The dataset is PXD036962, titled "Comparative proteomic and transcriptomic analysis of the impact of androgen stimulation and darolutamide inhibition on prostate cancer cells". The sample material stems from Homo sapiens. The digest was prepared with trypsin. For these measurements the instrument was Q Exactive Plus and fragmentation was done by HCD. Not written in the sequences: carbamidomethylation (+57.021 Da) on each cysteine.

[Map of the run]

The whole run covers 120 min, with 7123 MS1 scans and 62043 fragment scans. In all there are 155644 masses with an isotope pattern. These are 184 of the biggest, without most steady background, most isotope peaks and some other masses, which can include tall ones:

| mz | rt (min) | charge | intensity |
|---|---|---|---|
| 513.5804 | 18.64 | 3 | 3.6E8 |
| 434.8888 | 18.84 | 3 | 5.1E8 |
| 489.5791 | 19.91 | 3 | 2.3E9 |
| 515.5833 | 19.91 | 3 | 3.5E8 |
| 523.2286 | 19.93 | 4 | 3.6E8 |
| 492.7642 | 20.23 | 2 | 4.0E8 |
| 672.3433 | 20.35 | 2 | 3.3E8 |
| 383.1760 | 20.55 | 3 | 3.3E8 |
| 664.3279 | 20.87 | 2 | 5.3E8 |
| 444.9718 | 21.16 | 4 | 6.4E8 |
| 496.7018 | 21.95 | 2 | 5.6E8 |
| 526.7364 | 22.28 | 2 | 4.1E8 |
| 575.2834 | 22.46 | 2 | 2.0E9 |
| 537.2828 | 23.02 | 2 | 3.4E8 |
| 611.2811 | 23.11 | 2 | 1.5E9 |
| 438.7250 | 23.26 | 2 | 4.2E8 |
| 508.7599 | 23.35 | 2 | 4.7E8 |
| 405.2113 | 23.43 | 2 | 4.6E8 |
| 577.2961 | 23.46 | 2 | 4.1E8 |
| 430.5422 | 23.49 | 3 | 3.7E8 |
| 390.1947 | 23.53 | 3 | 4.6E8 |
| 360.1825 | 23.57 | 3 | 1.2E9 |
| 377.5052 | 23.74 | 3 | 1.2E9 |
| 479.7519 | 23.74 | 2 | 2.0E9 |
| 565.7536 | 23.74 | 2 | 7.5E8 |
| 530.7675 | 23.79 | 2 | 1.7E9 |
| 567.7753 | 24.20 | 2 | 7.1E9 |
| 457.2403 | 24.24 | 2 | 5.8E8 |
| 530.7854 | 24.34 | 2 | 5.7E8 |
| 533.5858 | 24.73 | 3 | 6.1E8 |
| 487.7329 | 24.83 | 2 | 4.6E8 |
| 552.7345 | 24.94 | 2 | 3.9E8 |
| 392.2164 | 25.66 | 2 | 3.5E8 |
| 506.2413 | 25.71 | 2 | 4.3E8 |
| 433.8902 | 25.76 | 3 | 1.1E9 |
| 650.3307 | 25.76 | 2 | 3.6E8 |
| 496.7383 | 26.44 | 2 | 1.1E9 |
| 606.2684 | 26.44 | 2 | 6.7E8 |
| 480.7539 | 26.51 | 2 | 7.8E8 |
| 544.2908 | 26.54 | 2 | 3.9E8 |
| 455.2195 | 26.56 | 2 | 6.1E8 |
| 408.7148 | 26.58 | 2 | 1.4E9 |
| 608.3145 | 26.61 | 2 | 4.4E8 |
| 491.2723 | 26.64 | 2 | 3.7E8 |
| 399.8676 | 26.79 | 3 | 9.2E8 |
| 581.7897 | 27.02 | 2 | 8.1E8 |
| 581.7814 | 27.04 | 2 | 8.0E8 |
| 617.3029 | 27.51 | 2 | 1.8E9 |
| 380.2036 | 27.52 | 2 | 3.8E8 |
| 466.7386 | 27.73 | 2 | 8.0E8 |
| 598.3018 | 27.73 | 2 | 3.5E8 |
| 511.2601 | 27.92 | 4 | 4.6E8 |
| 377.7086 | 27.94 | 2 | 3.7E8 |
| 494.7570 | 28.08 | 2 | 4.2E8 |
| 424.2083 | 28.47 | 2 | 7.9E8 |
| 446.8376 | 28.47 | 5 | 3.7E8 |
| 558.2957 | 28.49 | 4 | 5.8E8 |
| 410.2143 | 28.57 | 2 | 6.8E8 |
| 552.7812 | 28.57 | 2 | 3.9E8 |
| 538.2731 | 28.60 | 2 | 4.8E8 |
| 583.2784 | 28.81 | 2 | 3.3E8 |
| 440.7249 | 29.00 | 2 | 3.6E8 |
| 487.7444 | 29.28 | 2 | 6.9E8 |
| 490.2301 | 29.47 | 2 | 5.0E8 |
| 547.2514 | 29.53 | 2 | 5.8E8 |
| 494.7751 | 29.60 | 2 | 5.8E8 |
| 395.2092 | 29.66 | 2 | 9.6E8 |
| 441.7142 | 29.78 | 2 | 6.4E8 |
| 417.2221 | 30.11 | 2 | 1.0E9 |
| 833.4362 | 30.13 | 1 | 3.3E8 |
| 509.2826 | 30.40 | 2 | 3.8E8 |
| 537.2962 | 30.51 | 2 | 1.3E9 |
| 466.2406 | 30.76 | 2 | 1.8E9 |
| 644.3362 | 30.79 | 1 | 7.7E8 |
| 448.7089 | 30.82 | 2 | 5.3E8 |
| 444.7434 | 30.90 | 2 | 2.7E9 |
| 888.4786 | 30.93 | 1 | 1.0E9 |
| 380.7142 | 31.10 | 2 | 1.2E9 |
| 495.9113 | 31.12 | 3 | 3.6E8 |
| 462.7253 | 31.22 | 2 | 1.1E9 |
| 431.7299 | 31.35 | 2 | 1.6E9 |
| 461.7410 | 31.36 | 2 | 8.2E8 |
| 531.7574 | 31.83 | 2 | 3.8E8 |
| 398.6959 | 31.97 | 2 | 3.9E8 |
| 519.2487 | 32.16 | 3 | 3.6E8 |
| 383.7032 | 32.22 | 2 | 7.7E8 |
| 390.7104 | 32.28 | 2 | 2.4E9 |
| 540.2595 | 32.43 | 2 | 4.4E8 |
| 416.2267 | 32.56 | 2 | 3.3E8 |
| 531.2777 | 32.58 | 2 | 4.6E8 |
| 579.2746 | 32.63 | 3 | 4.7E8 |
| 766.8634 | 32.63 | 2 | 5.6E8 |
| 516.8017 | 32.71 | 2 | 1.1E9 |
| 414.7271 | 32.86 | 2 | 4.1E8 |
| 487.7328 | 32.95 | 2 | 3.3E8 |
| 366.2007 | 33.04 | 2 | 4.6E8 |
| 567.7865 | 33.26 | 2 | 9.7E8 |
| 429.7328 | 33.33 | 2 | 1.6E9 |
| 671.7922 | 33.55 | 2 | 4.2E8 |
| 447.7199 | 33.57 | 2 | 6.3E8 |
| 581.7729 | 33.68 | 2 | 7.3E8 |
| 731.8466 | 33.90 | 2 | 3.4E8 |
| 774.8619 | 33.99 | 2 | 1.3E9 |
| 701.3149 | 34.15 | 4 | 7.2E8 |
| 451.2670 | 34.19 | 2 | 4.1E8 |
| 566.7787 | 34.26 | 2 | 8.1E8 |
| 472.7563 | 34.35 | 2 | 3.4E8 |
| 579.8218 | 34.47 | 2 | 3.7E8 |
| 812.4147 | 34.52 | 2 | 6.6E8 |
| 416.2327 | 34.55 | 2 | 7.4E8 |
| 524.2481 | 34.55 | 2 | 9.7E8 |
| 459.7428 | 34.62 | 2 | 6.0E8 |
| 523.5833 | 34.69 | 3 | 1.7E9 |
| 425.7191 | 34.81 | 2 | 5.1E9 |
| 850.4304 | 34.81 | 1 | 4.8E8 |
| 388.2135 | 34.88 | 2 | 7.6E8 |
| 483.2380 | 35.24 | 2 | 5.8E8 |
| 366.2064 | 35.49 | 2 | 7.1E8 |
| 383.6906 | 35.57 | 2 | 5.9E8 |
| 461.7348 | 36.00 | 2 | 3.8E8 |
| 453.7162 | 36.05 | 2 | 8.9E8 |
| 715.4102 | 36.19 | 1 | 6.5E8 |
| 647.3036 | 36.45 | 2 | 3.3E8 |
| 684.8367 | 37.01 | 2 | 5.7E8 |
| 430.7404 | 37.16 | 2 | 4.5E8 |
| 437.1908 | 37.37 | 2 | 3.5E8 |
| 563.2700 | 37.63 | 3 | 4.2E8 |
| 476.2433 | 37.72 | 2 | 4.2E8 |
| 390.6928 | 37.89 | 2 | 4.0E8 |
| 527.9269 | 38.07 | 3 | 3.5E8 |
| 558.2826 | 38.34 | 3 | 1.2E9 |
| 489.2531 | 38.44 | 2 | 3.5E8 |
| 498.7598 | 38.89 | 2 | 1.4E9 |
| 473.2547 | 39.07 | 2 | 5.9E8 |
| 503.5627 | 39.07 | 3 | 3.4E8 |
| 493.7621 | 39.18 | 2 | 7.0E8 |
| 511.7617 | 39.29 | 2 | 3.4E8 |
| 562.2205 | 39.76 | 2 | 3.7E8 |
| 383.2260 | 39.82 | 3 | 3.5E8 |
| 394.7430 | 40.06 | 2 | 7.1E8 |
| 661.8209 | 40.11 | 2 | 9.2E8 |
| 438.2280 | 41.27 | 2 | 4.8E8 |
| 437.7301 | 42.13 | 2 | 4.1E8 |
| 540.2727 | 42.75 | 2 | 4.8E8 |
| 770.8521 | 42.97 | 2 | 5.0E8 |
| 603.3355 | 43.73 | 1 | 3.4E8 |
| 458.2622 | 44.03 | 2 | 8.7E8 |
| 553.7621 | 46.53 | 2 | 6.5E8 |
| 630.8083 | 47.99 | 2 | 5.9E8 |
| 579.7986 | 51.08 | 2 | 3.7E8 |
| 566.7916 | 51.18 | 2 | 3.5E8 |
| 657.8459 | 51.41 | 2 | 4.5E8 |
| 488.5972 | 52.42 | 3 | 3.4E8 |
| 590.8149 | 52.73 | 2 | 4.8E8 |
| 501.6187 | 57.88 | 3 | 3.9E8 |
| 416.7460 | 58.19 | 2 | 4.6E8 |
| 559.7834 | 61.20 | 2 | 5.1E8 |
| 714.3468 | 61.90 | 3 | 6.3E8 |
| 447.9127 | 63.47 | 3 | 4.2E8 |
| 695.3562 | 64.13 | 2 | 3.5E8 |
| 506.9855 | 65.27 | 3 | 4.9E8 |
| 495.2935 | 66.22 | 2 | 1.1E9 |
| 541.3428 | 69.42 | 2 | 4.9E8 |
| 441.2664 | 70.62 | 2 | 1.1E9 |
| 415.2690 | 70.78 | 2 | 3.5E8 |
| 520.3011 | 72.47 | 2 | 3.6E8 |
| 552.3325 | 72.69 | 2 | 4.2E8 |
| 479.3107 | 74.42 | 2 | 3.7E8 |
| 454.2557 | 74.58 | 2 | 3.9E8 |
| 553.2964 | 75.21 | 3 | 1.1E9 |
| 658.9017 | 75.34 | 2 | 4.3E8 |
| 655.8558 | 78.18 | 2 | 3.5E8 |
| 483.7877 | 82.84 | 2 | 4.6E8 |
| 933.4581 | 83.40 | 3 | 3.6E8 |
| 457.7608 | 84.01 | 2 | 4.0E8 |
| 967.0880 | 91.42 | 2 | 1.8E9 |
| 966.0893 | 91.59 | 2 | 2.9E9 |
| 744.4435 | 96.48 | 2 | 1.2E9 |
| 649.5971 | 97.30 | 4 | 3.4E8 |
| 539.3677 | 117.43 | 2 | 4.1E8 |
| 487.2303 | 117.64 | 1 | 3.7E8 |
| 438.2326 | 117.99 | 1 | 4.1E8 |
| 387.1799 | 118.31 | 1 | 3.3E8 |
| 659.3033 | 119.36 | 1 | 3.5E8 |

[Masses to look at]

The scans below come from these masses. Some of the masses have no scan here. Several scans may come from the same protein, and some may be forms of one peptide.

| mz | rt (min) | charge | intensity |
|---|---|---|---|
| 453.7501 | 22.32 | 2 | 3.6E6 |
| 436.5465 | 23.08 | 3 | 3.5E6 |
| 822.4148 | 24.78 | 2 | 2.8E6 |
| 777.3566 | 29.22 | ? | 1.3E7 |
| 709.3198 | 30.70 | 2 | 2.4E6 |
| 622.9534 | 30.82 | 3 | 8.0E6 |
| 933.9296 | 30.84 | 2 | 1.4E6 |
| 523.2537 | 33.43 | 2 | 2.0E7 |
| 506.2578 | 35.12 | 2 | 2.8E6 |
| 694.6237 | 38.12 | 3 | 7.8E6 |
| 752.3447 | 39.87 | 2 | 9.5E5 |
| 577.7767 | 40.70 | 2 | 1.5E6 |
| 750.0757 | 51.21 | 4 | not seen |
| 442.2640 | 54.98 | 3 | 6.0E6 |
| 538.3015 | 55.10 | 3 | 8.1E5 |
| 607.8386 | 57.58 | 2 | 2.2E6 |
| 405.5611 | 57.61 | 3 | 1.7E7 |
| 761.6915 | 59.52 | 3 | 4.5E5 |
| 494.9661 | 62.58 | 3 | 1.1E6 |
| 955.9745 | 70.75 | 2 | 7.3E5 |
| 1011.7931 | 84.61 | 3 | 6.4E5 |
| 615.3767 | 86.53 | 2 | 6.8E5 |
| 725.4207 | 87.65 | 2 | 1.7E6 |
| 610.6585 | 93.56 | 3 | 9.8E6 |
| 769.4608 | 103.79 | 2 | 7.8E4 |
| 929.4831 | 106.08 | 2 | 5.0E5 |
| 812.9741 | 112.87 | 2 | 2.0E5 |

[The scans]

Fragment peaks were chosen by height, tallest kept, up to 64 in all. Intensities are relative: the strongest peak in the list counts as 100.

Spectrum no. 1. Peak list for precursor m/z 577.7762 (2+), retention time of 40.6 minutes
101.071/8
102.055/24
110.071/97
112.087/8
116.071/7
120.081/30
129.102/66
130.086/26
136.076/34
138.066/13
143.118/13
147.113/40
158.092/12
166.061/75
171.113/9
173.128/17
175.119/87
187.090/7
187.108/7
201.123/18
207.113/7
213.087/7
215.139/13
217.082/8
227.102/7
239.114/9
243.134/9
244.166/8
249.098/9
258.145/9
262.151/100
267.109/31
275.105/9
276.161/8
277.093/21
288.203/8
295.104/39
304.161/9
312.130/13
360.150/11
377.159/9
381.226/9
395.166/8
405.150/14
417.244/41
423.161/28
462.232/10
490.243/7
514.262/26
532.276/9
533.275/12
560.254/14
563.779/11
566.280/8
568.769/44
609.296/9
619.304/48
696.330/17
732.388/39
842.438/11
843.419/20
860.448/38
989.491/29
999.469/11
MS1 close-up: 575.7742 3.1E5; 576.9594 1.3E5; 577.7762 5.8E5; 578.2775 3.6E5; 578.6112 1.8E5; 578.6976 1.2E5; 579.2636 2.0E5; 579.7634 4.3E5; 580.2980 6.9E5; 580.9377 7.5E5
Peak identities:
* 175.119 = y1
* 304.161 = y2
* 417.244 = y3
* 532.276 = y4
* 619.304 = y5
* 732.388 = y6
* 860.448 = y7
* 989.491 = y8
* 166.061 = b1
* 295.104 = b2
* 423.161 = b3
* 158.092 = y1-NH3
* 514.262 = y4-H2O
* 842.438 = y7-H2O
* 843.419 = y7-NH3
* 277.093 = b2-H2O
* 405.150 = b3-H2O
* 138.066 = a1
* 267.109 = a2
* 395.166 = a3
* 568.769 = prec-H2O++
* 173.128 = internal-IS-CO
* 201.123 = internal-IS
* 215.139 = internal-LE-CO
* 243.134 = internal-LE
* 101.071 = Imm-Q
* 102.055 = Imm-E
* 110.071 = Imm-H
* 112.087 = Imm-R-NH3
Candidate: (+27.99)-HEQISDLER (very likely, 90%)
Source protein: Tripeptidyl-peptidase 2 (TPP2, P29144)

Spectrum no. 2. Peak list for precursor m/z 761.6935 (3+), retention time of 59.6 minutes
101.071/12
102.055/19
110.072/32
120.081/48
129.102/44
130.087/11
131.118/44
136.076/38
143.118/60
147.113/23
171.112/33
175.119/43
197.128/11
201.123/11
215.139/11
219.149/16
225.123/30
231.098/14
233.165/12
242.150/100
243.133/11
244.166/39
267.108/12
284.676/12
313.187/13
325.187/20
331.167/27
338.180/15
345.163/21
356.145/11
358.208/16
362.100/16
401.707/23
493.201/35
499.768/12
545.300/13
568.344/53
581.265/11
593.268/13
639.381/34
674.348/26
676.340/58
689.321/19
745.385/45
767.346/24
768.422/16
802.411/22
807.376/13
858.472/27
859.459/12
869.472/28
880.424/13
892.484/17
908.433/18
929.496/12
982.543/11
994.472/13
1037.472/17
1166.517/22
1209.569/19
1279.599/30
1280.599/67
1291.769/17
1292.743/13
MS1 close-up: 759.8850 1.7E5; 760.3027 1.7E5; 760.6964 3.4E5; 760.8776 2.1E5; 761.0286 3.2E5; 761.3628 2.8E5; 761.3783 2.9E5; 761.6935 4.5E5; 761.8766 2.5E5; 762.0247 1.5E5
Peak identities:
* 175.119 = y1
* 545.300 = y4
* 674.348 = y5
* 745.385 = y6
* 858.472 = y7
* 929.496 = y8
* 101.071 = Imm-Q
* 102.055 = Imm-E
Candidate: AKEEASAMEEEM(+15.99)ALAEEQLR as its M+2 isotope (toss-up, 45%) / AKEEASAM(+15.99)EEEMALAEEQLR as its M+2 isotope (long shot, 35%)
These differ only in where the modification sits.
Source protein: Pre-mRNA-splicing factor ATP-dependent RNA helicase PRP16 (DHX38, Q92620)

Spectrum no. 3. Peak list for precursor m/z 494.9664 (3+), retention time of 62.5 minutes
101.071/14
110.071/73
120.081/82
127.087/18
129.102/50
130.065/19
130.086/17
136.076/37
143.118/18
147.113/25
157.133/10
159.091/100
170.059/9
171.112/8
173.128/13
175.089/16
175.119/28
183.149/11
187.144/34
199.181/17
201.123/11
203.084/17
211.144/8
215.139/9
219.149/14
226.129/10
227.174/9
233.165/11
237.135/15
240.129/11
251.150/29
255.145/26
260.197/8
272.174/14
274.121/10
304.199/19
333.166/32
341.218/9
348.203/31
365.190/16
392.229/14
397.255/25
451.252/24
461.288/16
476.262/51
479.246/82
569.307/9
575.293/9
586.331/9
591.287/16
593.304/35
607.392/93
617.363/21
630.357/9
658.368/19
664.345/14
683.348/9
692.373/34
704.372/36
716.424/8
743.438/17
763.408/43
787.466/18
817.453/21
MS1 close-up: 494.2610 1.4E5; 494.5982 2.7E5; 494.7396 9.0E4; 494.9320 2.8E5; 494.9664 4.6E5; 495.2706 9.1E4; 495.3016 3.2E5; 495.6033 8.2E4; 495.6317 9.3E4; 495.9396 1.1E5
Peak identities:
* 147.113 = y1
* 260.197 = y2
* 397.255 = y3
* 607.392 = y5
* 304.199 = y5++
* 237.135 = b2
* 365.190 = b3
* 593.304 = b5
* 692.373 = b6
* 763.408 = b7
* 129.102 = y1-H2O
* 130.086 = y1-NH3
* 575.293 = b5-H2O
* 348.203 = internal-PLH
* 461.288 = internal-IPLH
* 101.071 = Imm-Q
* 110.071 = Imm-H
Candidate: VHQLDVAIPLHLK (near certain, 99%)
Source protein: Regulator of nonsense transcripts 2 (UPF2, Q9HAU5)

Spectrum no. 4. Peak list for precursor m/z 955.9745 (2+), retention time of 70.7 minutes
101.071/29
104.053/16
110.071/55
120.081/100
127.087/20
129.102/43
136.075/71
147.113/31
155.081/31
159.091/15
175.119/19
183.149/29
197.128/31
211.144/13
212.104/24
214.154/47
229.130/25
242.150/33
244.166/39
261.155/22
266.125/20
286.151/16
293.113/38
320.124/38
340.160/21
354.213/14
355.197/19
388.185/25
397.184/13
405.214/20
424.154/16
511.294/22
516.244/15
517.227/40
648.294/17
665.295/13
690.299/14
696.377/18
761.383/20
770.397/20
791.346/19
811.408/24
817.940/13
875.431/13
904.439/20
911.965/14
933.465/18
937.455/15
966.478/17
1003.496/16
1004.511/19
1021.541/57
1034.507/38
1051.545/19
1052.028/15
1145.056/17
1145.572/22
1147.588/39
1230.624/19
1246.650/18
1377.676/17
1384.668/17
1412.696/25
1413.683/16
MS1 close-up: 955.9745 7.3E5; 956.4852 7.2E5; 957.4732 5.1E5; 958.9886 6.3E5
Peak identities:
* 147.113 = y1
* 244.166 = y2
* 770.397 = y6
* 933.465 = y7
* 1034.507 = y8
* 1147.588 = y9
* 1246.650 = y10
* 242.150 = b2
* 405.214 = b3
* 665.295 = b5
* 129.102 = y1-H2O
* 354.213 = y3-H2O
* 355.197 = y3-NH3
* 388.185 = b3-NH3
* 516.244 = b4-H2O
* 517.227 = b4-NH3
* 1384.668 = b11-H2O
* 101.071 = a1
* 214.154 = a2
* 266.125 = internal-HQ
* 293.113 = internal-YE
* 424.154 = internal-YEM
* 104.053 = Imm-M
* 110.071 = Imm-H
* 120.081 = Imm-F
* 136.075 = Imm-Y
Candidate: QLYEMVLTYNFHQPK (near certain, 99%)
Source protein: Tripeptidyl-peptidase 2 (TPP2, P29144)

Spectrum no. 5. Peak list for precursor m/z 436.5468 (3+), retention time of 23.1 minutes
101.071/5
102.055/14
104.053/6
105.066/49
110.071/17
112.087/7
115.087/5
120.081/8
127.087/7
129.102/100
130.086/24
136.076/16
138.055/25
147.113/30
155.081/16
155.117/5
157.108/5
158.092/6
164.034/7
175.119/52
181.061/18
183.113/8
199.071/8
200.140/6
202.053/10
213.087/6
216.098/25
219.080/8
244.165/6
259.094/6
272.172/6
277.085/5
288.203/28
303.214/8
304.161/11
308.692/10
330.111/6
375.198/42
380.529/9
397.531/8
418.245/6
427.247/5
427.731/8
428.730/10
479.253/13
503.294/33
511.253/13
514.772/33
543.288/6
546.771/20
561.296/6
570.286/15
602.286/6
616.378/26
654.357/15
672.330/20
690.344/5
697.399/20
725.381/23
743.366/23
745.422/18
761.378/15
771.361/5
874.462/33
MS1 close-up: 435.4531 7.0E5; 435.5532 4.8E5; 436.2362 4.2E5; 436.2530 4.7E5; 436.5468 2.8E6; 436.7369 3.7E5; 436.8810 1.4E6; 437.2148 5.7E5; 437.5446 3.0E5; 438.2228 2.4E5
Peak identities:
* 175.119 = y1
* 304.161 = y2
* 375.198 = y3
* 503.294 = y4
* 616.378 = y5
* 308.692 = y5++
* 745.422 = y6
* 874.462 = y7
* 511.253 = y8++
* 546.771 = y9++
* 216.098 = b2
* 157.108 = y1-H2O
* 158.092 = y1-NH3
* 428.730 = y7-H2O++
* 479.253 = y8-CH4SO++
* 514.772 = y9-CH4SO++
* 602.286 = y10-NH3++
* 199.071 = b2-NH3
* 101.071 = Imm-Q
* 102.055 = Imm-E
* 104.053 = Imm-M
* 112.087 = Imm-R-NH3
Candidate: SQAM(+15.99)EELKAER (near certain, 99%)
Source protein: RNA polymerase-associated protein RTF1 homolog (RTF1, Q92541)

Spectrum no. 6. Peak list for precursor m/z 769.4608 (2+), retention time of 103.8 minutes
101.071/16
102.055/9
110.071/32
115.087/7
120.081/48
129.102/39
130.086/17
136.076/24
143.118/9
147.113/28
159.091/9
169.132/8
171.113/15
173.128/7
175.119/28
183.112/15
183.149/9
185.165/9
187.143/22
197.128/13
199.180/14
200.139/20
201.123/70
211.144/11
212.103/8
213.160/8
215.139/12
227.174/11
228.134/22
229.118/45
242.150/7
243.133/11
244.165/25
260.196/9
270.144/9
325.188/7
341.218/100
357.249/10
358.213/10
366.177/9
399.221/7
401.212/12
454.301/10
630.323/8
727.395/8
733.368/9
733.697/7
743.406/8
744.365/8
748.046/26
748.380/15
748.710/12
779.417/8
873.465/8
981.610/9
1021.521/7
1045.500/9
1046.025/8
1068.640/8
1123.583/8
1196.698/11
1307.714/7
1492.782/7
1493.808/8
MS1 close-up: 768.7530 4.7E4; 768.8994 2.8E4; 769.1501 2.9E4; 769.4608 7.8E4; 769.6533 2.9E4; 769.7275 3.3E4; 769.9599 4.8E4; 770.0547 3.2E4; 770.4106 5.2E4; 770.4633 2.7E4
Peak identities:
* 147.113 = y1
* 244.165 = y2
* 341.218 = y3
* 454.301 = y4
* 981.610 = y9
* 1068.640 = y10
* 1196.698 = y12
* 229.118 = b2
* 399.221 = b4
* 727.395 = b8
* 129.102 = y1-H2O
* 130.086 = y1-NH3
* 201.123 = a2
* 242.150 = internal-LGA
* 358.213 = internal-LML
Candidate: DLLGASGLMLLLPPK (very likely, 90%)
Source protein: Germinal-center associated nuclear protein (MCM3AP, O60318)

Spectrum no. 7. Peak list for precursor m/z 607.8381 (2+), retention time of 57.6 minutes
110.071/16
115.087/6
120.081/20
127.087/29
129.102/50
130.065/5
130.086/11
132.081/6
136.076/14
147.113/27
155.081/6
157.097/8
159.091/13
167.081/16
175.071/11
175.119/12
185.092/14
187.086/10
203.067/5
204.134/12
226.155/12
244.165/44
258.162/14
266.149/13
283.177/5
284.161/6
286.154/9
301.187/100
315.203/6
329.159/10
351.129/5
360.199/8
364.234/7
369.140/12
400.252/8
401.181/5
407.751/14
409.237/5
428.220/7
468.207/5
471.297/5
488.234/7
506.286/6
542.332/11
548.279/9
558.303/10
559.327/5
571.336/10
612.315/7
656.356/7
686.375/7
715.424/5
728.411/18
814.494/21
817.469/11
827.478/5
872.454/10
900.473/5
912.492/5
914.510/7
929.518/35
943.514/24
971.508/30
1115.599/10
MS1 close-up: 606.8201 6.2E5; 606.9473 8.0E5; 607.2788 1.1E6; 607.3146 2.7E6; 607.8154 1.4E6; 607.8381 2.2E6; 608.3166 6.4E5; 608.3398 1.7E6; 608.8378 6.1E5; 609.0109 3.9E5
Peak identities:
* 147.113 = y1
* 244.165 = y2
* 315.203 = y3
* 559.327 = y5
* 715.424 = y6
* 814.494 = y7
* 407.751 = y7++
* 929.518 = y8
* 1115.599 = y9
* 558.303 = y9++
* 286.154 = b2
* 401.181 = b3
* 656.356 = b5
* 900.473 = b7
* 971.508 = b8
* 129.102 = y1-H2O
* 130.086 = y1-NH3
* 226.155 = y2-H2O
* 912.492 = y8-NH3
* 258.162 = a2
* 943.514 = a8
* 120.081 = Imm-F
* 159.091 = Imm-W
Candidate: VWDVRPFAPK (near certain, 99%)
Source protein: U5 small nuclear ribonucleoprotein 40 kDa protein (SNRNP40, Q96DI7)
Probably co-isolated: DSPSVWAAVPGK [z=2] - b2 203.067, y2 204.134, y3 301.187, y6 542.332, y7 728.411, y8 827.478, y9 914.510

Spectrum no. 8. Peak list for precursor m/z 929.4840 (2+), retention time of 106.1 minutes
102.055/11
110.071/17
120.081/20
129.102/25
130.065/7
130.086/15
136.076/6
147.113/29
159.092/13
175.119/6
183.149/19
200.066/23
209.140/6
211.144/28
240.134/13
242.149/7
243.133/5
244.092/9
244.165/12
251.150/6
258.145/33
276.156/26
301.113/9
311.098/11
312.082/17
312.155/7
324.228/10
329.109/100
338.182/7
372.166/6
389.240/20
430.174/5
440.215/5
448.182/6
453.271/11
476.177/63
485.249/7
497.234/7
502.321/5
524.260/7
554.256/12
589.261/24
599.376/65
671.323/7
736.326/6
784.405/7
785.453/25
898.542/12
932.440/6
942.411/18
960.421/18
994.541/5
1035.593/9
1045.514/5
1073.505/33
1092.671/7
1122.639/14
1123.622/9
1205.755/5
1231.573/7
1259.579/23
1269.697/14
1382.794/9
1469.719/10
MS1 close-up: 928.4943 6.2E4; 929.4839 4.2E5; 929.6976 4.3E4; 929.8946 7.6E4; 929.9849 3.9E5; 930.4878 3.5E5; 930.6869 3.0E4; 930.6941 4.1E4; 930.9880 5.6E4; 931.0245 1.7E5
Peak identities:
* 147.113 = y1
* 276.156 = y2
* 389.240 = y3
* 502.321 = y4
* 599.376 = y5
* 785.453 = y6
* 898.542 = y7
* 1035.593 = y8
* 1122.639 = y9
* 1269.697 = y10
* 1382.794 = y11
* 200.066 = b2
* 329.109 = b3
* 476.177 = b4
* 589.261 = b5
* 736.326 = b6
* 960.421 = b8
* 1073.505 = b9
* 1259.579 = b10
* 1469.719 = b12
* 129.102 = y1-H2O
* 130.086 = y1-NH3
* 258.145 = y2-H2O
* 311.098 = b3-H2O
* 312.082 = b3-NH3
* 942.411 = b8-H2O
* 301.113 = a3
* 448.182 = a4
* 1045.514 = a9
* 183.149 = internal-PL-CO
* 211.144 = internal-PL
* 243.133 = internal-IE
* 244.092 = internal-NE
* 251.150 = internal-HL
* 324.228 = internal-PLI
* 338.182 = internal-SHL
* 372.166 = internal-FSH
* 453.271 = internal-PLIE
* 485.249 = internal-LFSH
* 524.260 = internal-SHLW
* 102.055 = Imm-E
* 110.071 = Imm-H
* 120.081 = Imm-F
* 159.092 = Imm-W
Candidate: (+27.99)-GNEFLFSHLWPLIEK (very likely, 90%)
Source protein: Isoamyl acetate-hydrolyzing esterase 1 homolog (IAH1, Q2TAA2)

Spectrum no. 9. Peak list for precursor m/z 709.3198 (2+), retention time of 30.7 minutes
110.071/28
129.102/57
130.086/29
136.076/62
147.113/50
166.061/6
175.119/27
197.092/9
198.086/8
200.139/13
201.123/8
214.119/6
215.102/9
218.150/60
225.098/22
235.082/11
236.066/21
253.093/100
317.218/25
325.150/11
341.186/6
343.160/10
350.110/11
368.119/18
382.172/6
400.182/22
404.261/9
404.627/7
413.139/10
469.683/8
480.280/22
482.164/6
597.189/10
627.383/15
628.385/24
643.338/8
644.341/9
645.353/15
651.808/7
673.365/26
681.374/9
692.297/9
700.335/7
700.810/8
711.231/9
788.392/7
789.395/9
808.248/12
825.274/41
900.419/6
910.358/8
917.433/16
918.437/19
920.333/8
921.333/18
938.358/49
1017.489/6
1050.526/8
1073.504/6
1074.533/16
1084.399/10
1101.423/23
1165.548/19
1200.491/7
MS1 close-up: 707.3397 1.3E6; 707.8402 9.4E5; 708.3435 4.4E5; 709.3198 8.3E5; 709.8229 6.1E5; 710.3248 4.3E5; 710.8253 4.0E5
Peak identities:
* 147.113 = y1
* 218.150 = y2
* 317.218 = y3
* 480.280 = y4
* 1050.526 = y9
* 1165.548 = y10
* 651.808 = y11++
* 253.093 = b2
* 368.119 = b3
* 482.164 = b4
* 597.189 = b5
* 711.231 = b6
* 825.274 = b7
* 413.139 = b7++
* 938.358 = b8
* 469.683 = b8++
* 1101.423 = b9
* 1200.491 = b10
* 129.102 = y1-H2O
* 130.086 = y1-NH3
* 200.139 = y2-H2O
* 201.123 = y2-NH3
* 235.082 = b2-H2O
* 350.110 = b3-H2O
* 808.248 = b7-NH3
* 404.627 = b7-NH3++
* 921.333 = b8-NH3
* 1084.399 = b9-NH3
* 225.098 = a2
* 910.358 = a8
* 700.810 = prec-NH3++
* 110.071 = Imm-H
* 136.076 = Imm-Y
Candidate: DHDNDNNLYVAK (near certain, 99%)
Source protein: Histone-lysine N-methyltransferase KMT5B (KMT5B, Q4FZB7)

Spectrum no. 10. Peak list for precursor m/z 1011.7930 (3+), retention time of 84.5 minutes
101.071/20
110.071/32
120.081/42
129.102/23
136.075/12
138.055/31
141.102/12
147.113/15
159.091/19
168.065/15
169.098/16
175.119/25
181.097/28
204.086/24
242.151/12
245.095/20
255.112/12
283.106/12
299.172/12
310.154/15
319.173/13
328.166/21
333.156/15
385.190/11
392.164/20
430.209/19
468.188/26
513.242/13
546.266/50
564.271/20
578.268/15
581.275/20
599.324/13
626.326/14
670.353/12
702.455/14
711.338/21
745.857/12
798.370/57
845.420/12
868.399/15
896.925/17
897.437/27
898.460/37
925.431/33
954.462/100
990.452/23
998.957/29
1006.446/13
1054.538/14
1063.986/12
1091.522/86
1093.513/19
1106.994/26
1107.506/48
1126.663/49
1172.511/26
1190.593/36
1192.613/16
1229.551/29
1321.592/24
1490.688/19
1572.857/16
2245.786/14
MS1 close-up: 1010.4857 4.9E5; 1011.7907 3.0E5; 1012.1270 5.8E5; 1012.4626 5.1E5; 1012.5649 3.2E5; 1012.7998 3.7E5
Peak identities:
* 175.119 = y1
* 319.173 = y3
* 564.271 = y6
* 711.338 = y7
* 798.370 = y8
* 897.437 = y9
* 954.462 = y10
* 1091.522 = y11
* 546.266 = y11++
* 1190.593 = y12
* 1490.688 = y15
* 745.857 = y15++
* 868.399 = y18++
* 896.925 = y19++
* 925.431 = y20++
* 998.957 = y21++
* 1106.994 = y23++
* 1172.511 = y24++
* 1321.592 = y27++
* 245.095 = b2
* 392.164 = b3
* 990.452 = y21-NH3++
* 181.097 = b2-CH4SO
* 328.166 = b3-CH4SO
* 513.242 = b5-CH4SO
* 626.326 = b6-CH4SO
* 242.151 = internal-QL
* 299.172 = internal-GQL
* 333.156 = internal-FGQ
* 430.209 = internal-PFGQ
* 101.071 = Imm-Q
* 110.071 = Imm-H
* 120.081 = Imm-F
* 159.091 = Imm-W
Candidate: M(+15.99)PFGQLMSEFGGSGTGGWVHGVSFSASGSR (near certain, 99%)
Source protein: Actin-related protein 2/3 complex subunit 1A (ARPC1A, Q92747)
Probably co-isolated: APPSVFAEVPQAQPVLVFK [z=2] - y1 147.113, b2 169.098, b7 670.353, y6 702.455, b9 898.460, y10 1126.663

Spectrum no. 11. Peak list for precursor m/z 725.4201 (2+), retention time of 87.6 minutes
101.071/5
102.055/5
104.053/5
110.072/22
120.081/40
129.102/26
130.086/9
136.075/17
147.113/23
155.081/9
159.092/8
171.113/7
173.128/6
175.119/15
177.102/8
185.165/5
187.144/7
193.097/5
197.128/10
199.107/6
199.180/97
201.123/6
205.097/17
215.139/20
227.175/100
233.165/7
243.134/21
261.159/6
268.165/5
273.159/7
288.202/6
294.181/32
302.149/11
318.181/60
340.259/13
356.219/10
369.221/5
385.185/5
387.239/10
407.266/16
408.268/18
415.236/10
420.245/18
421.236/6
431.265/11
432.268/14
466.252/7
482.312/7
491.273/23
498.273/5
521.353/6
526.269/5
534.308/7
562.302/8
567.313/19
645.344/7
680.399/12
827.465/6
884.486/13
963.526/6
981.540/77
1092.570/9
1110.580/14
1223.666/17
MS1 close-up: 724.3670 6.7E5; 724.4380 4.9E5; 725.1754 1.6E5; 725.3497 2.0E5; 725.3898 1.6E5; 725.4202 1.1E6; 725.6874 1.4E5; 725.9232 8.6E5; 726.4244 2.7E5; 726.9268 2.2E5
Peak identities:
* 147.113 = y1
* 420.245 = y4
* 567.313 = y5
* 680.399 = y6
* 827.465 = y7
* 884.486 = y8
* 981.540 = y9
* 491.273 = y9++
* 1110.580 = y10
* 1223.666 = y11
* 227.175 = b2
* 340.259 = b3
* 129.102 = y1-H2O
* 130.086 = y1-NH3
* 201.123 = y2-NH3
* 963.526 = y9-H2O
* 1092.570 = y10-H2O
* 199.180 = a2
* 155.081 = internal-PG
* 177.102 = internal-GF-CO
* 205.097 = internal-GF
* 215.139 = internal-IE-CO
* 233.165 = internal-FL-CO
* 243.134 = internal-IE
* 261.159 = internal-FL
* 302.149 = internal-PGF
* 318.181 = internal-GFL
* 356.219 = internal-IIE
* 415.236 = internal-PGFL
* 562.302 = internal-PGFLF
* 102.055 = Imm-E
* 120.081 = Imm-F
Candidate: IIIEPGFLFTTAK (near certain, 99%)
Source protein: Microtubule cross-linking factor 2 (MTCL2, O94964)

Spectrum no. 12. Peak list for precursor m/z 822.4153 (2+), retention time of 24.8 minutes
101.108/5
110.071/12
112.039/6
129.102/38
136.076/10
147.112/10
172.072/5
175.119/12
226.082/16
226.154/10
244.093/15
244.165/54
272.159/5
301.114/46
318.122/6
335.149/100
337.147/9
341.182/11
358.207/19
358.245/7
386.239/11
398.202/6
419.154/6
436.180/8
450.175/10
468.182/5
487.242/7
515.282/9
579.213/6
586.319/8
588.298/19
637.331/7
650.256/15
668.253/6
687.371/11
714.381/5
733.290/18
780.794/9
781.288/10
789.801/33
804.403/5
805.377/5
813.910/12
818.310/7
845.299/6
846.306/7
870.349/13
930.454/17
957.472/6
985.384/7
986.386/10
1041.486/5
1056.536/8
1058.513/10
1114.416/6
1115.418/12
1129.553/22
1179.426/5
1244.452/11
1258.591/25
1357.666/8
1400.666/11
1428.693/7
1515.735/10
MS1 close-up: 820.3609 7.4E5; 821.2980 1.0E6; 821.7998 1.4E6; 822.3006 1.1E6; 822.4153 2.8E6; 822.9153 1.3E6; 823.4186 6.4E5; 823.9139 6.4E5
Peak identities:
* 147.112 = y1
* 244.165 = y2
* 358.207 = y3
* 487.242 = y4
* 588.298 = y5
* 687.371 = y6
* 930.454 = y8
* 1058.513 = y9
* 1129.553 = y10
* 1258.591 = y11
* 1357.666 = y12
* 1428.693 = y13
* 1515.735 = y14
* 386.239 = b4
* 515.282 = b5
* 586.319 = b6
* 714.381 = b7
* 957.472 = b9
* 1056.536 = b10
* 1400.666 = b13
* 129.102 = y1-H2O
* 226.154 = y2-H2O
* 341.182 = y3-NH3
* 1041.486 = y9-NH3
* 101.108 = a1
* 358.245 = a4
* 813.910 = prec-NH3++
Candidate: KSAVEAQNEVTENPK (near certain, 99%)
Source protein: Leucine-rich repeat flightless-interacting protein 1 (LRRFIP1, Q32MZ4)

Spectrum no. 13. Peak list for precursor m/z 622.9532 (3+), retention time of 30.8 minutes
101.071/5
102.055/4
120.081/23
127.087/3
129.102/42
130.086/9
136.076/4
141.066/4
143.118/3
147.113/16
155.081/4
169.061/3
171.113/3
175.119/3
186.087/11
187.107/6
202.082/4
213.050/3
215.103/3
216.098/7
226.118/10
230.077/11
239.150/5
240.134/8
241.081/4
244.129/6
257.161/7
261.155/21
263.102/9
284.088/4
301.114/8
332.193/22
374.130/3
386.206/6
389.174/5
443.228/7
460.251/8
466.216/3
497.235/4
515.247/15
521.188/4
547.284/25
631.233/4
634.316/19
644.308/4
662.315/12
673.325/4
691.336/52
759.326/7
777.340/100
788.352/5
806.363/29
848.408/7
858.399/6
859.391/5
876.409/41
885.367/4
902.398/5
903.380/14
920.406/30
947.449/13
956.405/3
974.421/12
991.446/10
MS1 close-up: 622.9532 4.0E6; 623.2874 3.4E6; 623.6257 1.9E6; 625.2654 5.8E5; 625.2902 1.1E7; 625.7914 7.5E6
Peak identities:
* 147.113 = y1
* 261.155 = y2
* 332.193 = y3
* 460.251 = y4
* 547.284 = y5
* 634.316 = y6
* 691.336 = y7
* 806.363 = y8
* 920.406 = y9
* 991.446 = y10
* 257.161 = b2
* 386.206 = b3
* 515.247 = b4
* 662.315 = b5
* 777.340 = b6
* 389.174 = b6++
* 876.409 = b7
* 947.449 = b8
* 129.102 = y1-H2O
* 130.086 = y1-NH3
* 244.129 = y2-NH3
* 443.228 = y4-NH3
* 673.325 = y7-H2O
* 788.352 = y8-H2O
* 902.398 = y9-H2O
* 903.380 = y9-NH3
* 974.421 = y10-NH3
* 239.150 = b2-H2O
* 240.134 = b2-NH3
* 120.081 = b2-H2O++
* 497.235 = b4-H2O
* 644.308 = b5-H2O
* 759.326 = b6-H2O
* 858.399 = b7-H2O
* 859.391 = b7-NH3
* 848.408 = a7
* 143.118 = internal-VA-CO
* 171.113 = internal-VA
* 186.087 = internal-AN
* 187.107 = internal-DV-CO
* 202.082 = internal-NN(+0.98)-CO
* 215.103 = internal-DV
* 216.098 = internal-SQ
* 230.077 = internal-NN(+0.98)
* 263.102 = internal-FD
* 301.114 = internal-ANN(+0.98)
* 374.130 = internal-NN(+0.98)GS
* 521.188 = internal-EEFD
* 101.071 = Imm-Q
* 102.055 = Imm-E
Candidate: KQEEFDVANN(+0.98)GSSQANK (near certain, 99%)
Source protein: Tripeptidyl-peptidase 2 (TPP2, P29144)

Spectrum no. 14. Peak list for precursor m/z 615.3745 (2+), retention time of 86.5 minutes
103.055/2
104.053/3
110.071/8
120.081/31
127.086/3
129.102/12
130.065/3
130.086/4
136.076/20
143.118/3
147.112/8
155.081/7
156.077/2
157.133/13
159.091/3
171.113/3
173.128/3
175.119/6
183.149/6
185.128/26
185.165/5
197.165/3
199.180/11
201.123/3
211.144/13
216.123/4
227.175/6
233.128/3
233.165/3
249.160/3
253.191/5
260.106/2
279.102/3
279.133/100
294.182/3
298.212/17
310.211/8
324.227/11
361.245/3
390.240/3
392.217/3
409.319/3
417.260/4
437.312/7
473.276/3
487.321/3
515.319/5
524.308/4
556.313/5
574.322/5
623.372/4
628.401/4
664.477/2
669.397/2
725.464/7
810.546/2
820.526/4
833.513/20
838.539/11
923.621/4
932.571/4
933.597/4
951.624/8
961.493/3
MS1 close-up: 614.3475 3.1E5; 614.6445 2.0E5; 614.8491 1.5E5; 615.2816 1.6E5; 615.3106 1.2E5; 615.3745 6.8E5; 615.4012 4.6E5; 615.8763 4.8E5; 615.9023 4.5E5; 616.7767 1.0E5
Peak identities:
* 279.133 = y2
* 392.217 = y3
* 515.319 = b5
* 838.539 = b8
* 951.624 = b9
* 211.144 = b2-NH3
* 249.160 = b5-H2O++
* 820.526 = b8-H2O
* 487.321 = a5
* 810.546 = a8
* 324.227 = internal-LPL
* 437.312 = internal-LPLL
* 136.076 = Imm-Y
Candidate: KVSSLPLLLPY (toss-up, 55%)
Source protein: Isoamyl acetate-hydrolyzing esterase 1 homolog (IAH1, Q2TAA2), if the peptide is right

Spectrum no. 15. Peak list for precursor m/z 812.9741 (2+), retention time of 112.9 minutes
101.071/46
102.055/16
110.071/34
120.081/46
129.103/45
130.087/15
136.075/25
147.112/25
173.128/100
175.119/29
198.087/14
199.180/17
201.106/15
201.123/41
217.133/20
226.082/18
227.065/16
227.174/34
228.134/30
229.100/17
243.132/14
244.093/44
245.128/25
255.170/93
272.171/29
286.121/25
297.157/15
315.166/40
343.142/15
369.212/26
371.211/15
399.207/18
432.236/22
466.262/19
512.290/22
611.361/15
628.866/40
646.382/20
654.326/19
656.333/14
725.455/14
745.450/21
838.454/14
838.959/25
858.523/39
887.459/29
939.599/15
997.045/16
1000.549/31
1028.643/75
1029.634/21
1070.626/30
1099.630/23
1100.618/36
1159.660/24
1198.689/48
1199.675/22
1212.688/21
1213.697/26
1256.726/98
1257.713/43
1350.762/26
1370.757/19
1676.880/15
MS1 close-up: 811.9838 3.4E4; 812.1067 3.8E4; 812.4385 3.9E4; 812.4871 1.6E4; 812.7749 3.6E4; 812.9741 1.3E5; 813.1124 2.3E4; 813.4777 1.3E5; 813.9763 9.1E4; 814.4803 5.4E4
Peak identities:
* 147.112 = y1
* 646.382 = y5
* 745.450 = y6
* 858.523 = y7
* 1028.643 = y9
* 1159.660 = y10
* 1256.726 = y11
* 628.866 = y11++
* 1370.757 = y12
* 255.170 = b2
* 369.212 = b3
* 466.262 = b4
* 654.326 = b6
* 129.103 = y1-H2O
* 130.087 = y1-NH3
* 227.174 = a2
* 286.121 = internal-PMG
* 343.142 = internal-NPM
* 399.207 = internal-PMGL
* 512.290 = internal-PMGLL
* 611.361 = internal-PMGLLV
* 102.055 = Imm-E
Candidate: (+27.99)-IINPMGLLVEELKK (very likely, 85%)
Source protein: Large ribosomal subunit protein mL44 (MRPL44, Q9H9J2)

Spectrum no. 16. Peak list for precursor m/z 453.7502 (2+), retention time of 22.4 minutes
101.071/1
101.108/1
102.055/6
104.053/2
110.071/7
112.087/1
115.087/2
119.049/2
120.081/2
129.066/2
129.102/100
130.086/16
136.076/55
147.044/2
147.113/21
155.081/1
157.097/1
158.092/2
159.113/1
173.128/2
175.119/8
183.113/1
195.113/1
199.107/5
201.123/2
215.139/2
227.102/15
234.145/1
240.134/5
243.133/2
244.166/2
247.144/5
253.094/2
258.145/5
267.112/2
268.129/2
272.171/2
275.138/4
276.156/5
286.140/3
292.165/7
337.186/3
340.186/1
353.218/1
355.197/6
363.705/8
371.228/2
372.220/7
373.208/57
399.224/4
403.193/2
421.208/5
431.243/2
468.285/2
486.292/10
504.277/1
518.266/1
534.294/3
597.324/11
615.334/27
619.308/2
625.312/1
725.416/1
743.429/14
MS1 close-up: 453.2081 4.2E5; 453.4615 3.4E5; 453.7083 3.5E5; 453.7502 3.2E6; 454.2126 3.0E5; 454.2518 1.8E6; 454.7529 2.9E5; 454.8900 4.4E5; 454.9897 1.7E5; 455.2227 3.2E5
Peak identities:
* 147.113 = y1
* 276.156 = y2
* 373.208 = y3
* 486.292 = y4
* 615.334 = y5
* 743.429 = y6
* 372.220 = y6++
* 292.165 = b2
* 421.208 = b3
* 534.294 = b4
* 129.102 = y1-H2O
* 130.086 = y1-NH3
* 258.145 = y2-H2O
* 355.197 = y3-H2O
* 468.285 = y4-H2O
* 597.324 = y5-H2O
* 725.416 = y6-H2O
* 363.705 = y6-NH3++
* 275.138 = b2-NH3
* 403.193 = b3-H2O
* 199.107 = internal-PE-CO
* 215.139 = internal-EL-CO
* 227.102 = internal-PE
* 243.133 = internal-EL
* 340.186 = internal-ELP
* 353.218 = internal-KEL-H2O
* 371.228 = internal-KEL
* 101.108 = Imm-K
* 102.055 = Imm-E
* 136.076 = Imm-Y
Candidate: YKELPEK (near certain, 99%)
Source protein: Nucleolar transcription factor 1 (UBTF, P17480)

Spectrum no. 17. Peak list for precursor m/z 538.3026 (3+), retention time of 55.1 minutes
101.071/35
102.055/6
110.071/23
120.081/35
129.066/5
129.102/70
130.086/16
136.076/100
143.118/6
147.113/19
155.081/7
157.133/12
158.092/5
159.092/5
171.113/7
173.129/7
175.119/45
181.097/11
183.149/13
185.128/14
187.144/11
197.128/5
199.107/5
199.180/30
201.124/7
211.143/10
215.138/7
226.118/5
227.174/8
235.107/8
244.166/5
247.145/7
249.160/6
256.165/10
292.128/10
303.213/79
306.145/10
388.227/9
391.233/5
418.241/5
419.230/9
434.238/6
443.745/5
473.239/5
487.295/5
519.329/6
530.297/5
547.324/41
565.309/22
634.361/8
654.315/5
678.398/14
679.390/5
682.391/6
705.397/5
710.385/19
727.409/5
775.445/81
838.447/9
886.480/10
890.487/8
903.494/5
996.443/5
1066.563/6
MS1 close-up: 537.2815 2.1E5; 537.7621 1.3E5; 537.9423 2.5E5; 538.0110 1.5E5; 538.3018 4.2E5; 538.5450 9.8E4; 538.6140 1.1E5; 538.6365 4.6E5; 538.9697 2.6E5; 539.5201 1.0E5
Peak identities:
* 175.119 = y1
* 303.213 = y2
* 418.241 = y3
* 565.309 = y4
* 678.398 = y5
* 775.445 = y6
* 388.227 = y6++
* 903.494 = y7
* 1066.563 = y8
* 434.238 = b4
* 547.324 = b5
* 710.385 = b6
* 838.447 = b7
* 158.092 = y1-NH3
* 886.480 = y7-NH3
* 443.745 = y7-NH3++
* 530.297 = b5-NH3
* 519.329 = a5
* 682.391 = a6
* 157.133 = internal-AL-CO
* 183.149 = internal-PL-CO
* 185.128 = internal-AL
* 211.143 = internal-PL
* 226.118 = internal-QP
* 235.107 = internal-YA
* 256.165 = internal-AAL
* 292.128 = internal-YQ
* 306.145 = internal-YAA
* 419.230 = internal-YAAL
* 473.239 = internal-PLFD
* 101.071 = Imm-Q
* 120.081 = Imm-F
* 136.076 = Imm-Y
Candidate: KYAALYQPLFDKR (near certain, 99%)
Source protein: Nucleosome assembly protein 1-like 4 (NAP1L4, Q99733)

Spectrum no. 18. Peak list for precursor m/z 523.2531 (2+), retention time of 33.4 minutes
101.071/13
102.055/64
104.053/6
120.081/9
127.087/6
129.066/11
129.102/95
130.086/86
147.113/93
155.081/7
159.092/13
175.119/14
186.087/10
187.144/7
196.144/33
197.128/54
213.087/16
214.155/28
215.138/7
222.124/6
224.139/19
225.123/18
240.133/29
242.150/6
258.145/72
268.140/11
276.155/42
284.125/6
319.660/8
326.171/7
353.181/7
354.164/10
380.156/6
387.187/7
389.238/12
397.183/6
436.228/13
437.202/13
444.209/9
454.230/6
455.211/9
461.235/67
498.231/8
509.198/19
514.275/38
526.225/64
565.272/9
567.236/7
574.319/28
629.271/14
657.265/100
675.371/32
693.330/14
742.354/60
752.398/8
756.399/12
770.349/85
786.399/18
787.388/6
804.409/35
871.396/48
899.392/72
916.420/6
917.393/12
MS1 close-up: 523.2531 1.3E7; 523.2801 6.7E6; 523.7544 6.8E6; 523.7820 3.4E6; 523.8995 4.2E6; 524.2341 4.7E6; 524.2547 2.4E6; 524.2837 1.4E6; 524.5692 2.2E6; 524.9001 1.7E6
Peak identities:
* 147.113 = y1
* 276.155 = y2
* 389.238 = y3
* 268.140 = b2
* 397.183 = b3
* 526.225 = b4
* 657.265 = b5
* 770.349 = b6
* 899.392 = b7
* 129.102 = y1-H2O
* 130.086 = y1-NH3
* 258.145 = y2-H2O
* 380.156 = b3-NH3
* 509.198 = b4-NH3
* 498.231 = a4
* 629.271 = a5
* 742.354 = a6
* 871.396 = a7
* 101.071 = Imm-Q
* 102.055 = Imm-E
* 104.053 = Imm-M
Candidate: (-17.03)-QREEMLEK (near certain, 99%)
Source protein: Leucine-rich repeat flightless-interacting protein 1 (LRRFIP1, Q32MZ4)
Probably co-isolated: QLETLGQEK [z=2] - b2 242.150, y4 461.235, y5 574.319, y6 675.371, y7 804.409

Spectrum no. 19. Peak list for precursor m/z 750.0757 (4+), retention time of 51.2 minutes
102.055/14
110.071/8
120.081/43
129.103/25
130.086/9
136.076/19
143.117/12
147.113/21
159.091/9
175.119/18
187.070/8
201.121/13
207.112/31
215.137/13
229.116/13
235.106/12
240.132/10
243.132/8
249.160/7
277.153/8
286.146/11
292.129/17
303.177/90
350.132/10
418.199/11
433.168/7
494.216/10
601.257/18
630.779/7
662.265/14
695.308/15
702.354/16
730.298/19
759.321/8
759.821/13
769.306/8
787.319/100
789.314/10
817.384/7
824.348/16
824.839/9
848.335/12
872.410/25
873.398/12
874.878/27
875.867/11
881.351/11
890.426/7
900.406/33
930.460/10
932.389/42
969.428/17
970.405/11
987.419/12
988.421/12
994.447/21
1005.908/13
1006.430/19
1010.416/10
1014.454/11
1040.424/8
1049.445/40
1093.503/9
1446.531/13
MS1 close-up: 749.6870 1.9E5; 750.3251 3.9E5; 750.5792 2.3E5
Peak identities:
* 175.119 = y1
* 303.177 = y2
* 418.199 = y3
* 662.265 = y5
* 630.779 = y9++
* 695.308 = y10++
* 759.821 = y11++
* 824.348 = y12++
* 874.878 = y13++
* 932.389 = y14++
* 1005.908 = y15++
* 1049.445 = y16++
* 286.146 = b2
* 601.257 = b5
* 730.298 = b6
* 787.319 = b7
* 900.406 = b8
* 987.419 = b9
* 494.216 = b9++
* 1040.424 = y16-H2O++
* 292.129 = b5-H2O++
* 769.306 = b7-H2O
* 969.428 = b9-H2O
* 970.405 = b9-NH3
* 759.321 = a7
* 872.410 = a8
* 187.070 = internal-EG
* 201.121 = internal-IS
* 207.112 = internal-SF-CO
* 235.106 = internal-SF
* 350.132 = internal-SFD
* 102.055 = Imm-E
* 120.081 = Imm-F
* 159.091 = Imm-W
* 988.421 = b9 13C
Candidate: REEGEEGISFDTEEERQQWEDDQR (near certain, 99%)
Source protein: Pre-mRNA-splicing factor ATP-dependent RNA helicase PRP16 (DHX38, Q92620)

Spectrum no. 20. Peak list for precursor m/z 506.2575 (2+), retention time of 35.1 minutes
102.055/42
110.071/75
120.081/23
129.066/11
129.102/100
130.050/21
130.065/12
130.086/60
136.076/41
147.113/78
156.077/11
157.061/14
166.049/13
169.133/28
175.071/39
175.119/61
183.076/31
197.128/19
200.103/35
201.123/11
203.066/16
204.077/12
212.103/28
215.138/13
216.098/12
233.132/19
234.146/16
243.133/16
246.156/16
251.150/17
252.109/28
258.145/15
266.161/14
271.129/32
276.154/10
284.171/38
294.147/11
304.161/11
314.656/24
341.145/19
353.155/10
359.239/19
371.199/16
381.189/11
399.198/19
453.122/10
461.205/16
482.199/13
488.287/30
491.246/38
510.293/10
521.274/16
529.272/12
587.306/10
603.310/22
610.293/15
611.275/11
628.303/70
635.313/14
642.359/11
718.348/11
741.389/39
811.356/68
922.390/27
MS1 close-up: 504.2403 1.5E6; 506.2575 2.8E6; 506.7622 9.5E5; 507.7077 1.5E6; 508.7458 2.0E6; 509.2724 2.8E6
Peak identities:
* 147.113 = y1
* 276.154 = y2
* 491.246 = y4
* 628.303 = y5
* 314.656 = y5++
* 741.389 = y6
* 371.199 = y6++
* 271.129 = b2
* 521.274 = b4
* 635.313 = b5
* 129.102 = y1-H2O
* 130.086 = y1-NH3
* 258.145 = y2-H2O
* 610.293 = y5-H2O
* 611.275 = y5-NH3
* 718.348 = b6-H2O
* 130.050 = a1
* 243.133 = a2
* 353.155 = internal-HNT
* 482.199 = internal-HNTE
* 102.055 = Imm-E
* 110.071 = Imm-H
Candidate: (+27.99)-EILHNTEK (very likely, 85%)
Source protein: Leucine-rich repeat flightless-interacting protein 1 (LRRFIP1, Q32MZ4)

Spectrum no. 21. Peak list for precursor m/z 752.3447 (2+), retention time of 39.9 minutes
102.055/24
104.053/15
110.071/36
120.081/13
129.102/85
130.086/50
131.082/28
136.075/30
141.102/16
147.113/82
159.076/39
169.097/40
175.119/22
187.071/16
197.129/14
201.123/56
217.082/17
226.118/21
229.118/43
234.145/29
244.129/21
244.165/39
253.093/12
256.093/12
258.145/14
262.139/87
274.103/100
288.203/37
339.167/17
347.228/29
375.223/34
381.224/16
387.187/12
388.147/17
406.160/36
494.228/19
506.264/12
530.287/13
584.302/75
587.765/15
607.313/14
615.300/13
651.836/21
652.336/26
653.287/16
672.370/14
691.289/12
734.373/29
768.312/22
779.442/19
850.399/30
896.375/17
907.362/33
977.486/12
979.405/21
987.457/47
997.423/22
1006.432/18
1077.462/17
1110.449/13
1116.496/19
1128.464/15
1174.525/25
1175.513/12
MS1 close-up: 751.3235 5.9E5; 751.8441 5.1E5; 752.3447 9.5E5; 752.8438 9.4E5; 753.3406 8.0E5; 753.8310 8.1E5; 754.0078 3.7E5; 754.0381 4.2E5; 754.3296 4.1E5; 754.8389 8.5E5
Peak identities:
* 147.113 = y1
* 262.139 = y2
* 691.289 = y6
* 907.362 = y8
* 1006.432 = y9
* 1077.462 = y10
* 1174.525 = y11
* 587.765 = y11++
* 229.118 = b2
* 129.102 = y1-H2O
* 130.086 = y1-NH3
* 244.129 = y2-H2O
* 201.123 = a2
* 102.055 = Imm-E
Candidate: DLTPAVTDNDEADK (near certain, 99%)
Source protein: Selenocysteine-specific elongation factor (EEFSEC, P57772)
Probably co-isolated: SADLEHDQTMLDK [z=2] - b2 159.076, b3 274.103, y3 375.223, b4 387.187, y4 506.264, y5 607.313, b6 653.287, b7 768.312, y7 850.399, b8 896.375, y8 987.457, b9 997.423, y9 1116.496, b10 1128.464

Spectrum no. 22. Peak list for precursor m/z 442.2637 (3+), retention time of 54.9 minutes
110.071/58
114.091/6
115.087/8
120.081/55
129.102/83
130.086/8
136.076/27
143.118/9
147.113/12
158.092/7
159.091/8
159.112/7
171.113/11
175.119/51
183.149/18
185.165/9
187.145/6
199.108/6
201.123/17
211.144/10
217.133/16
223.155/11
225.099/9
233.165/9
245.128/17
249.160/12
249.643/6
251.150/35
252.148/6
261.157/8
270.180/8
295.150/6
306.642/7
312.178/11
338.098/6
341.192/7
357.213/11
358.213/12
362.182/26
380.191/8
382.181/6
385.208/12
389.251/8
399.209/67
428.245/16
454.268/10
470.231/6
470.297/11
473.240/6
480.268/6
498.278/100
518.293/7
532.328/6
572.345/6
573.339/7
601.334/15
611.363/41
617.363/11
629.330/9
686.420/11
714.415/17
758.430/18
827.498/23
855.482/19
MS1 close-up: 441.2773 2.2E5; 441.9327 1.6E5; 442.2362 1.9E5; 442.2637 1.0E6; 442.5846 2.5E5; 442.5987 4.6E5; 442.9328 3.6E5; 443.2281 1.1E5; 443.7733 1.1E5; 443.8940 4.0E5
Peak identities:
* 175.119 = y1
* 312.178 = y2
* 399.209 = y3
* 498.278 = y4
* 249.643 = y4++
* 611.363 = y5
* 758.430 = y6
* 855.482 = y7
* 428.245 = y7++
* 357.213 = b3
* 470.297 = b4
* 714.415 = b6
* 827.498 = b7
* 158.092 = y1-NH3
* 295.150 = y2-NH3
* 382.181 = y3-NH3
* 480.268 = y4-H2O
* 686.420 = a6
* 183.149 = internal-LP-CO
* 211.144 = internal-LP
* 217.133 = internal-PF-CO
* 225.099 = internal-SH
* 233.165 = internal-FI-CO
* 245.128 = internal-PF
* 261.157 = internal-FI
* 358.213 = internal-LPF
* 454.268 = internal-KDLP
* 473.240 = internal-DLPF
* 110.071 = Imm-H
* 120.081 = Imm-F
Candidate: LKDLPFIVSHR (near certain, 98%)
Source protein: Tripeptidyl-peptidase 2 (TPP2, P29144)

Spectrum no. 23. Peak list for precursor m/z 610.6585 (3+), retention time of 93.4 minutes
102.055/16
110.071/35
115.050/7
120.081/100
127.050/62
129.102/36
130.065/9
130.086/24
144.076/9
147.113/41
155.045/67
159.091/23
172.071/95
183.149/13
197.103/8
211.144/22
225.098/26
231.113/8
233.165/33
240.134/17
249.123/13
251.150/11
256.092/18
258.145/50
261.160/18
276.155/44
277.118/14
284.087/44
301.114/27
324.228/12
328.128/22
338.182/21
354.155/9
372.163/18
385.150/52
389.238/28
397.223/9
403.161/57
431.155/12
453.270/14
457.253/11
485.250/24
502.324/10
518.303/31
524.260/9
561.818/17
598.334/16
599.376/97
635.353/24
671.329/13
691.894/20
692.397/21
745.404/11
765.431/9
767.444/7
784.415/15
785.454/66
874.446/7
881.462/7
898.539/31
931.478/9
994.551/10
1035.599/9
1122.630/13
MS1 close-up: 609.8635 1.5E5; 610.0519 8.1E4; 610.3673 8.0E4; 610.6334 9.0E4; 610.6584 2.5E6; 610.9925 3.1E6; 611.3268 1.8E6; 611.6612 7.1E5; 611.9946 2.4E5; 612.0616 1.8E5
Against scan 8, the neutral mass is about 28.00 Da lighter. The peaks in common include scan 8's y2, y3, y4, y5, y6, y7, y8 and y9. Shifted by that mass: that scan's b2 to 172.071, b3 to 301.114.
Peak identities:
* 147.113 = y1
* 276.155 = y2
* 389.238 = y3
* 502.324 = y4
* 599.376 = y5
* 785.454 = y6
* 898.539 = y7
* 1035.599 = y8
* 518.303 = y8++
* 1122.630 = y9
* 561.818 = y9++
* 635.353 = y10++
* 691.894 = y11++
* 765.431 = y12++
* 172.071 = b2
* 301.114 = b3
* 129.102 = y1-H2O
* 130.086 = y1-NH3
* 258.145 = y2-H2O
* 767.444 = y6-H2O
* 155.045 = b2-NH3
* 284.087 = b3-NH3
* 431.155 = b4-NH3
* 144.076 = a2
* 183.149 = internal-PL-CO
* 197.103 = internal-SH-CO
* 211.144 = internal-PL
* 225.098 = internal-SH
* 233.165 = internal-FL-CO
* 249.123 = internal-EF-CO
* 251.150 = internal-HL
* 261.160 = internal-FL
* 277.118 = internal-EF
* 324.228 = internal-PLI
* 338.182 = internal-SHL
* 354.155 = internal-FSH-H2O
* 372.163 = internal-FSH
* 397.223 = internal-LWP
* 453.270 = internal-PLIE
* 485.250 = internal-LFSH
* 524.260 = internal-SHLW
* 102.055 = Imm-E
* 110.071 = Imm-H
* 120.081 = Imm-F
* 159.091 = Imm-W
* 692.397 = y11++ 13C
Candidate: GNEFLFSHLWPLIEK (near certain, 99%)
Source protein: Isoamyl acetate-hydrolyzing esterase 1 homolog (IAH1, Q2TAA2)

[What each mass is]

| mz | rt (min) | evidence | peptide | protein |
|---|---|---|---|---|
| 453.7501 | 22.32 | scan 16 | YKELPEK | UBTF |
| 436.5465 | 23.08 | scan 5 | SQAM(+15.99)EELKAER | RTF1 |
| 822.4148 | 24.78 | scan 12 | KSAVEAQNEVTENPK | LRRFIP1 |
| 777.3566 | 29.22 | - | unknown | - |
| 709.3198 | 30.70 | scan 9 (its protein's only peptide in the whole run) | DHDNDNNLYVAK | KMT5B (rests on one peptide) |
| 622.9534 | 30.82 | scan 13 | KQEEFDVANN(+0.98)GSSQANK | TPP2 |
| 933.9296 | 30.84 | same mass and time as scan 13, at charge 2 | KQEEFDVANN(+0.98)GSSQANK | TPP2 |
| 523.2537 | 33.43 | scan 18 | (-17.03)-QREEMLEK | LRRFIP1 |
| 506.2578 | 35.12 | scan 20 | (+27.99)-EILHNTEK | LRRFIP1 |
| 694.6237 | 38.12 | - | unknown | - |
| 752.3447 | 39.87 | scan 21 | DLTPAVTDNDEADK | EEFSEC |
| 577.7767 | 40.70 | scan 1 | (+27.99)-HEQISDLER | TPP2 |
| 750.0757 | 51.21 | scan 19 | REEGEEGISFDTEEERQQWEDDQR | DHX38 |
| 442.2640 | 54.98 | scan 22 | LKDLPFIVSHR | TPP2 |
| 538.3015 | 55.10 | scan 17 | KYAALYQPLFDKR | NAP1L4 |
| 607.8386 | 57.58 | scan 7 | VWDVRPFAPK | SNRNP40 |
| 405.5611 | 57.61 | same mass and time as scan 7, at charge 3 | VWDVRPFAPK | SNRNP40 |
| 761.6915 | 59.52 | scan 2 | AKEEASAMEEEM(+15.99)ALAEEQLR as its M+2 isotope (site uncertain) | DHX38 |
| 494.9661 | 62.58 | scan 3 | VHQLDVAIPLHLK | UPF2 |
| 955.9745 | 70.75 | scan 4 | QLYEMVLTYNFHQPK | TPP2 |
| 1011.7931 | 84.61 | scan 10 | M(+15.99)PFGQLMSEFGGSGTGGWVHGVSFSASGSR | ARPC1A |
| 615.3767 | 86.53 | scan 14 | KVSSLPLLLPY (uncertain) | IAH1, if the peptide is right |
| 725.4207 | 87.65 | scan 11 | IIIEPGFLFTTAK | MTCL2 |
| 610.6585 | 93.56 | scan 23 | GNEFLFSHLWPLIEK | IAH1 |
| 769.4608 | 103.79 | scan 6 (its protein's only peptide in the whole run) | DLLGASGLMLLLPPK | MCM3AP (rests on one peptide) |
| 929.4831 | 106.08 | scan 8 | (+27.99)-GNEFLFSHLWPLIEK | IAH1 |
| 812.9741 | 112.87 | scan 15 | (+27.99)-IINPMGLLVEELKK | MRPL44 |

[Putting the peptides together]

- Scans 1, 4, 13 and 22: 4 peptides of Tripeptidyl-peptidase 2 (TPP2, P29144). These scans cover residues 152-168, 818-832 and 894-913 of its 1249 residues.
- Scans 2 and 19: 2 peptides of Pre-mRNA-splicing factor ATP-dependent RNA helicase PRP16 (DHX38, Q92620). These scans cover residues 297-320 and 1165-1184 of its 1227 residues.
- Scans 12, 18 and 20: 3 peptides of Leucine-rich repeat flightless-interacting protein 1 (LRRFIP1, Q32MZ4). These scans cover residues 243-250, 316-323 and 617-631 of its 808 residues.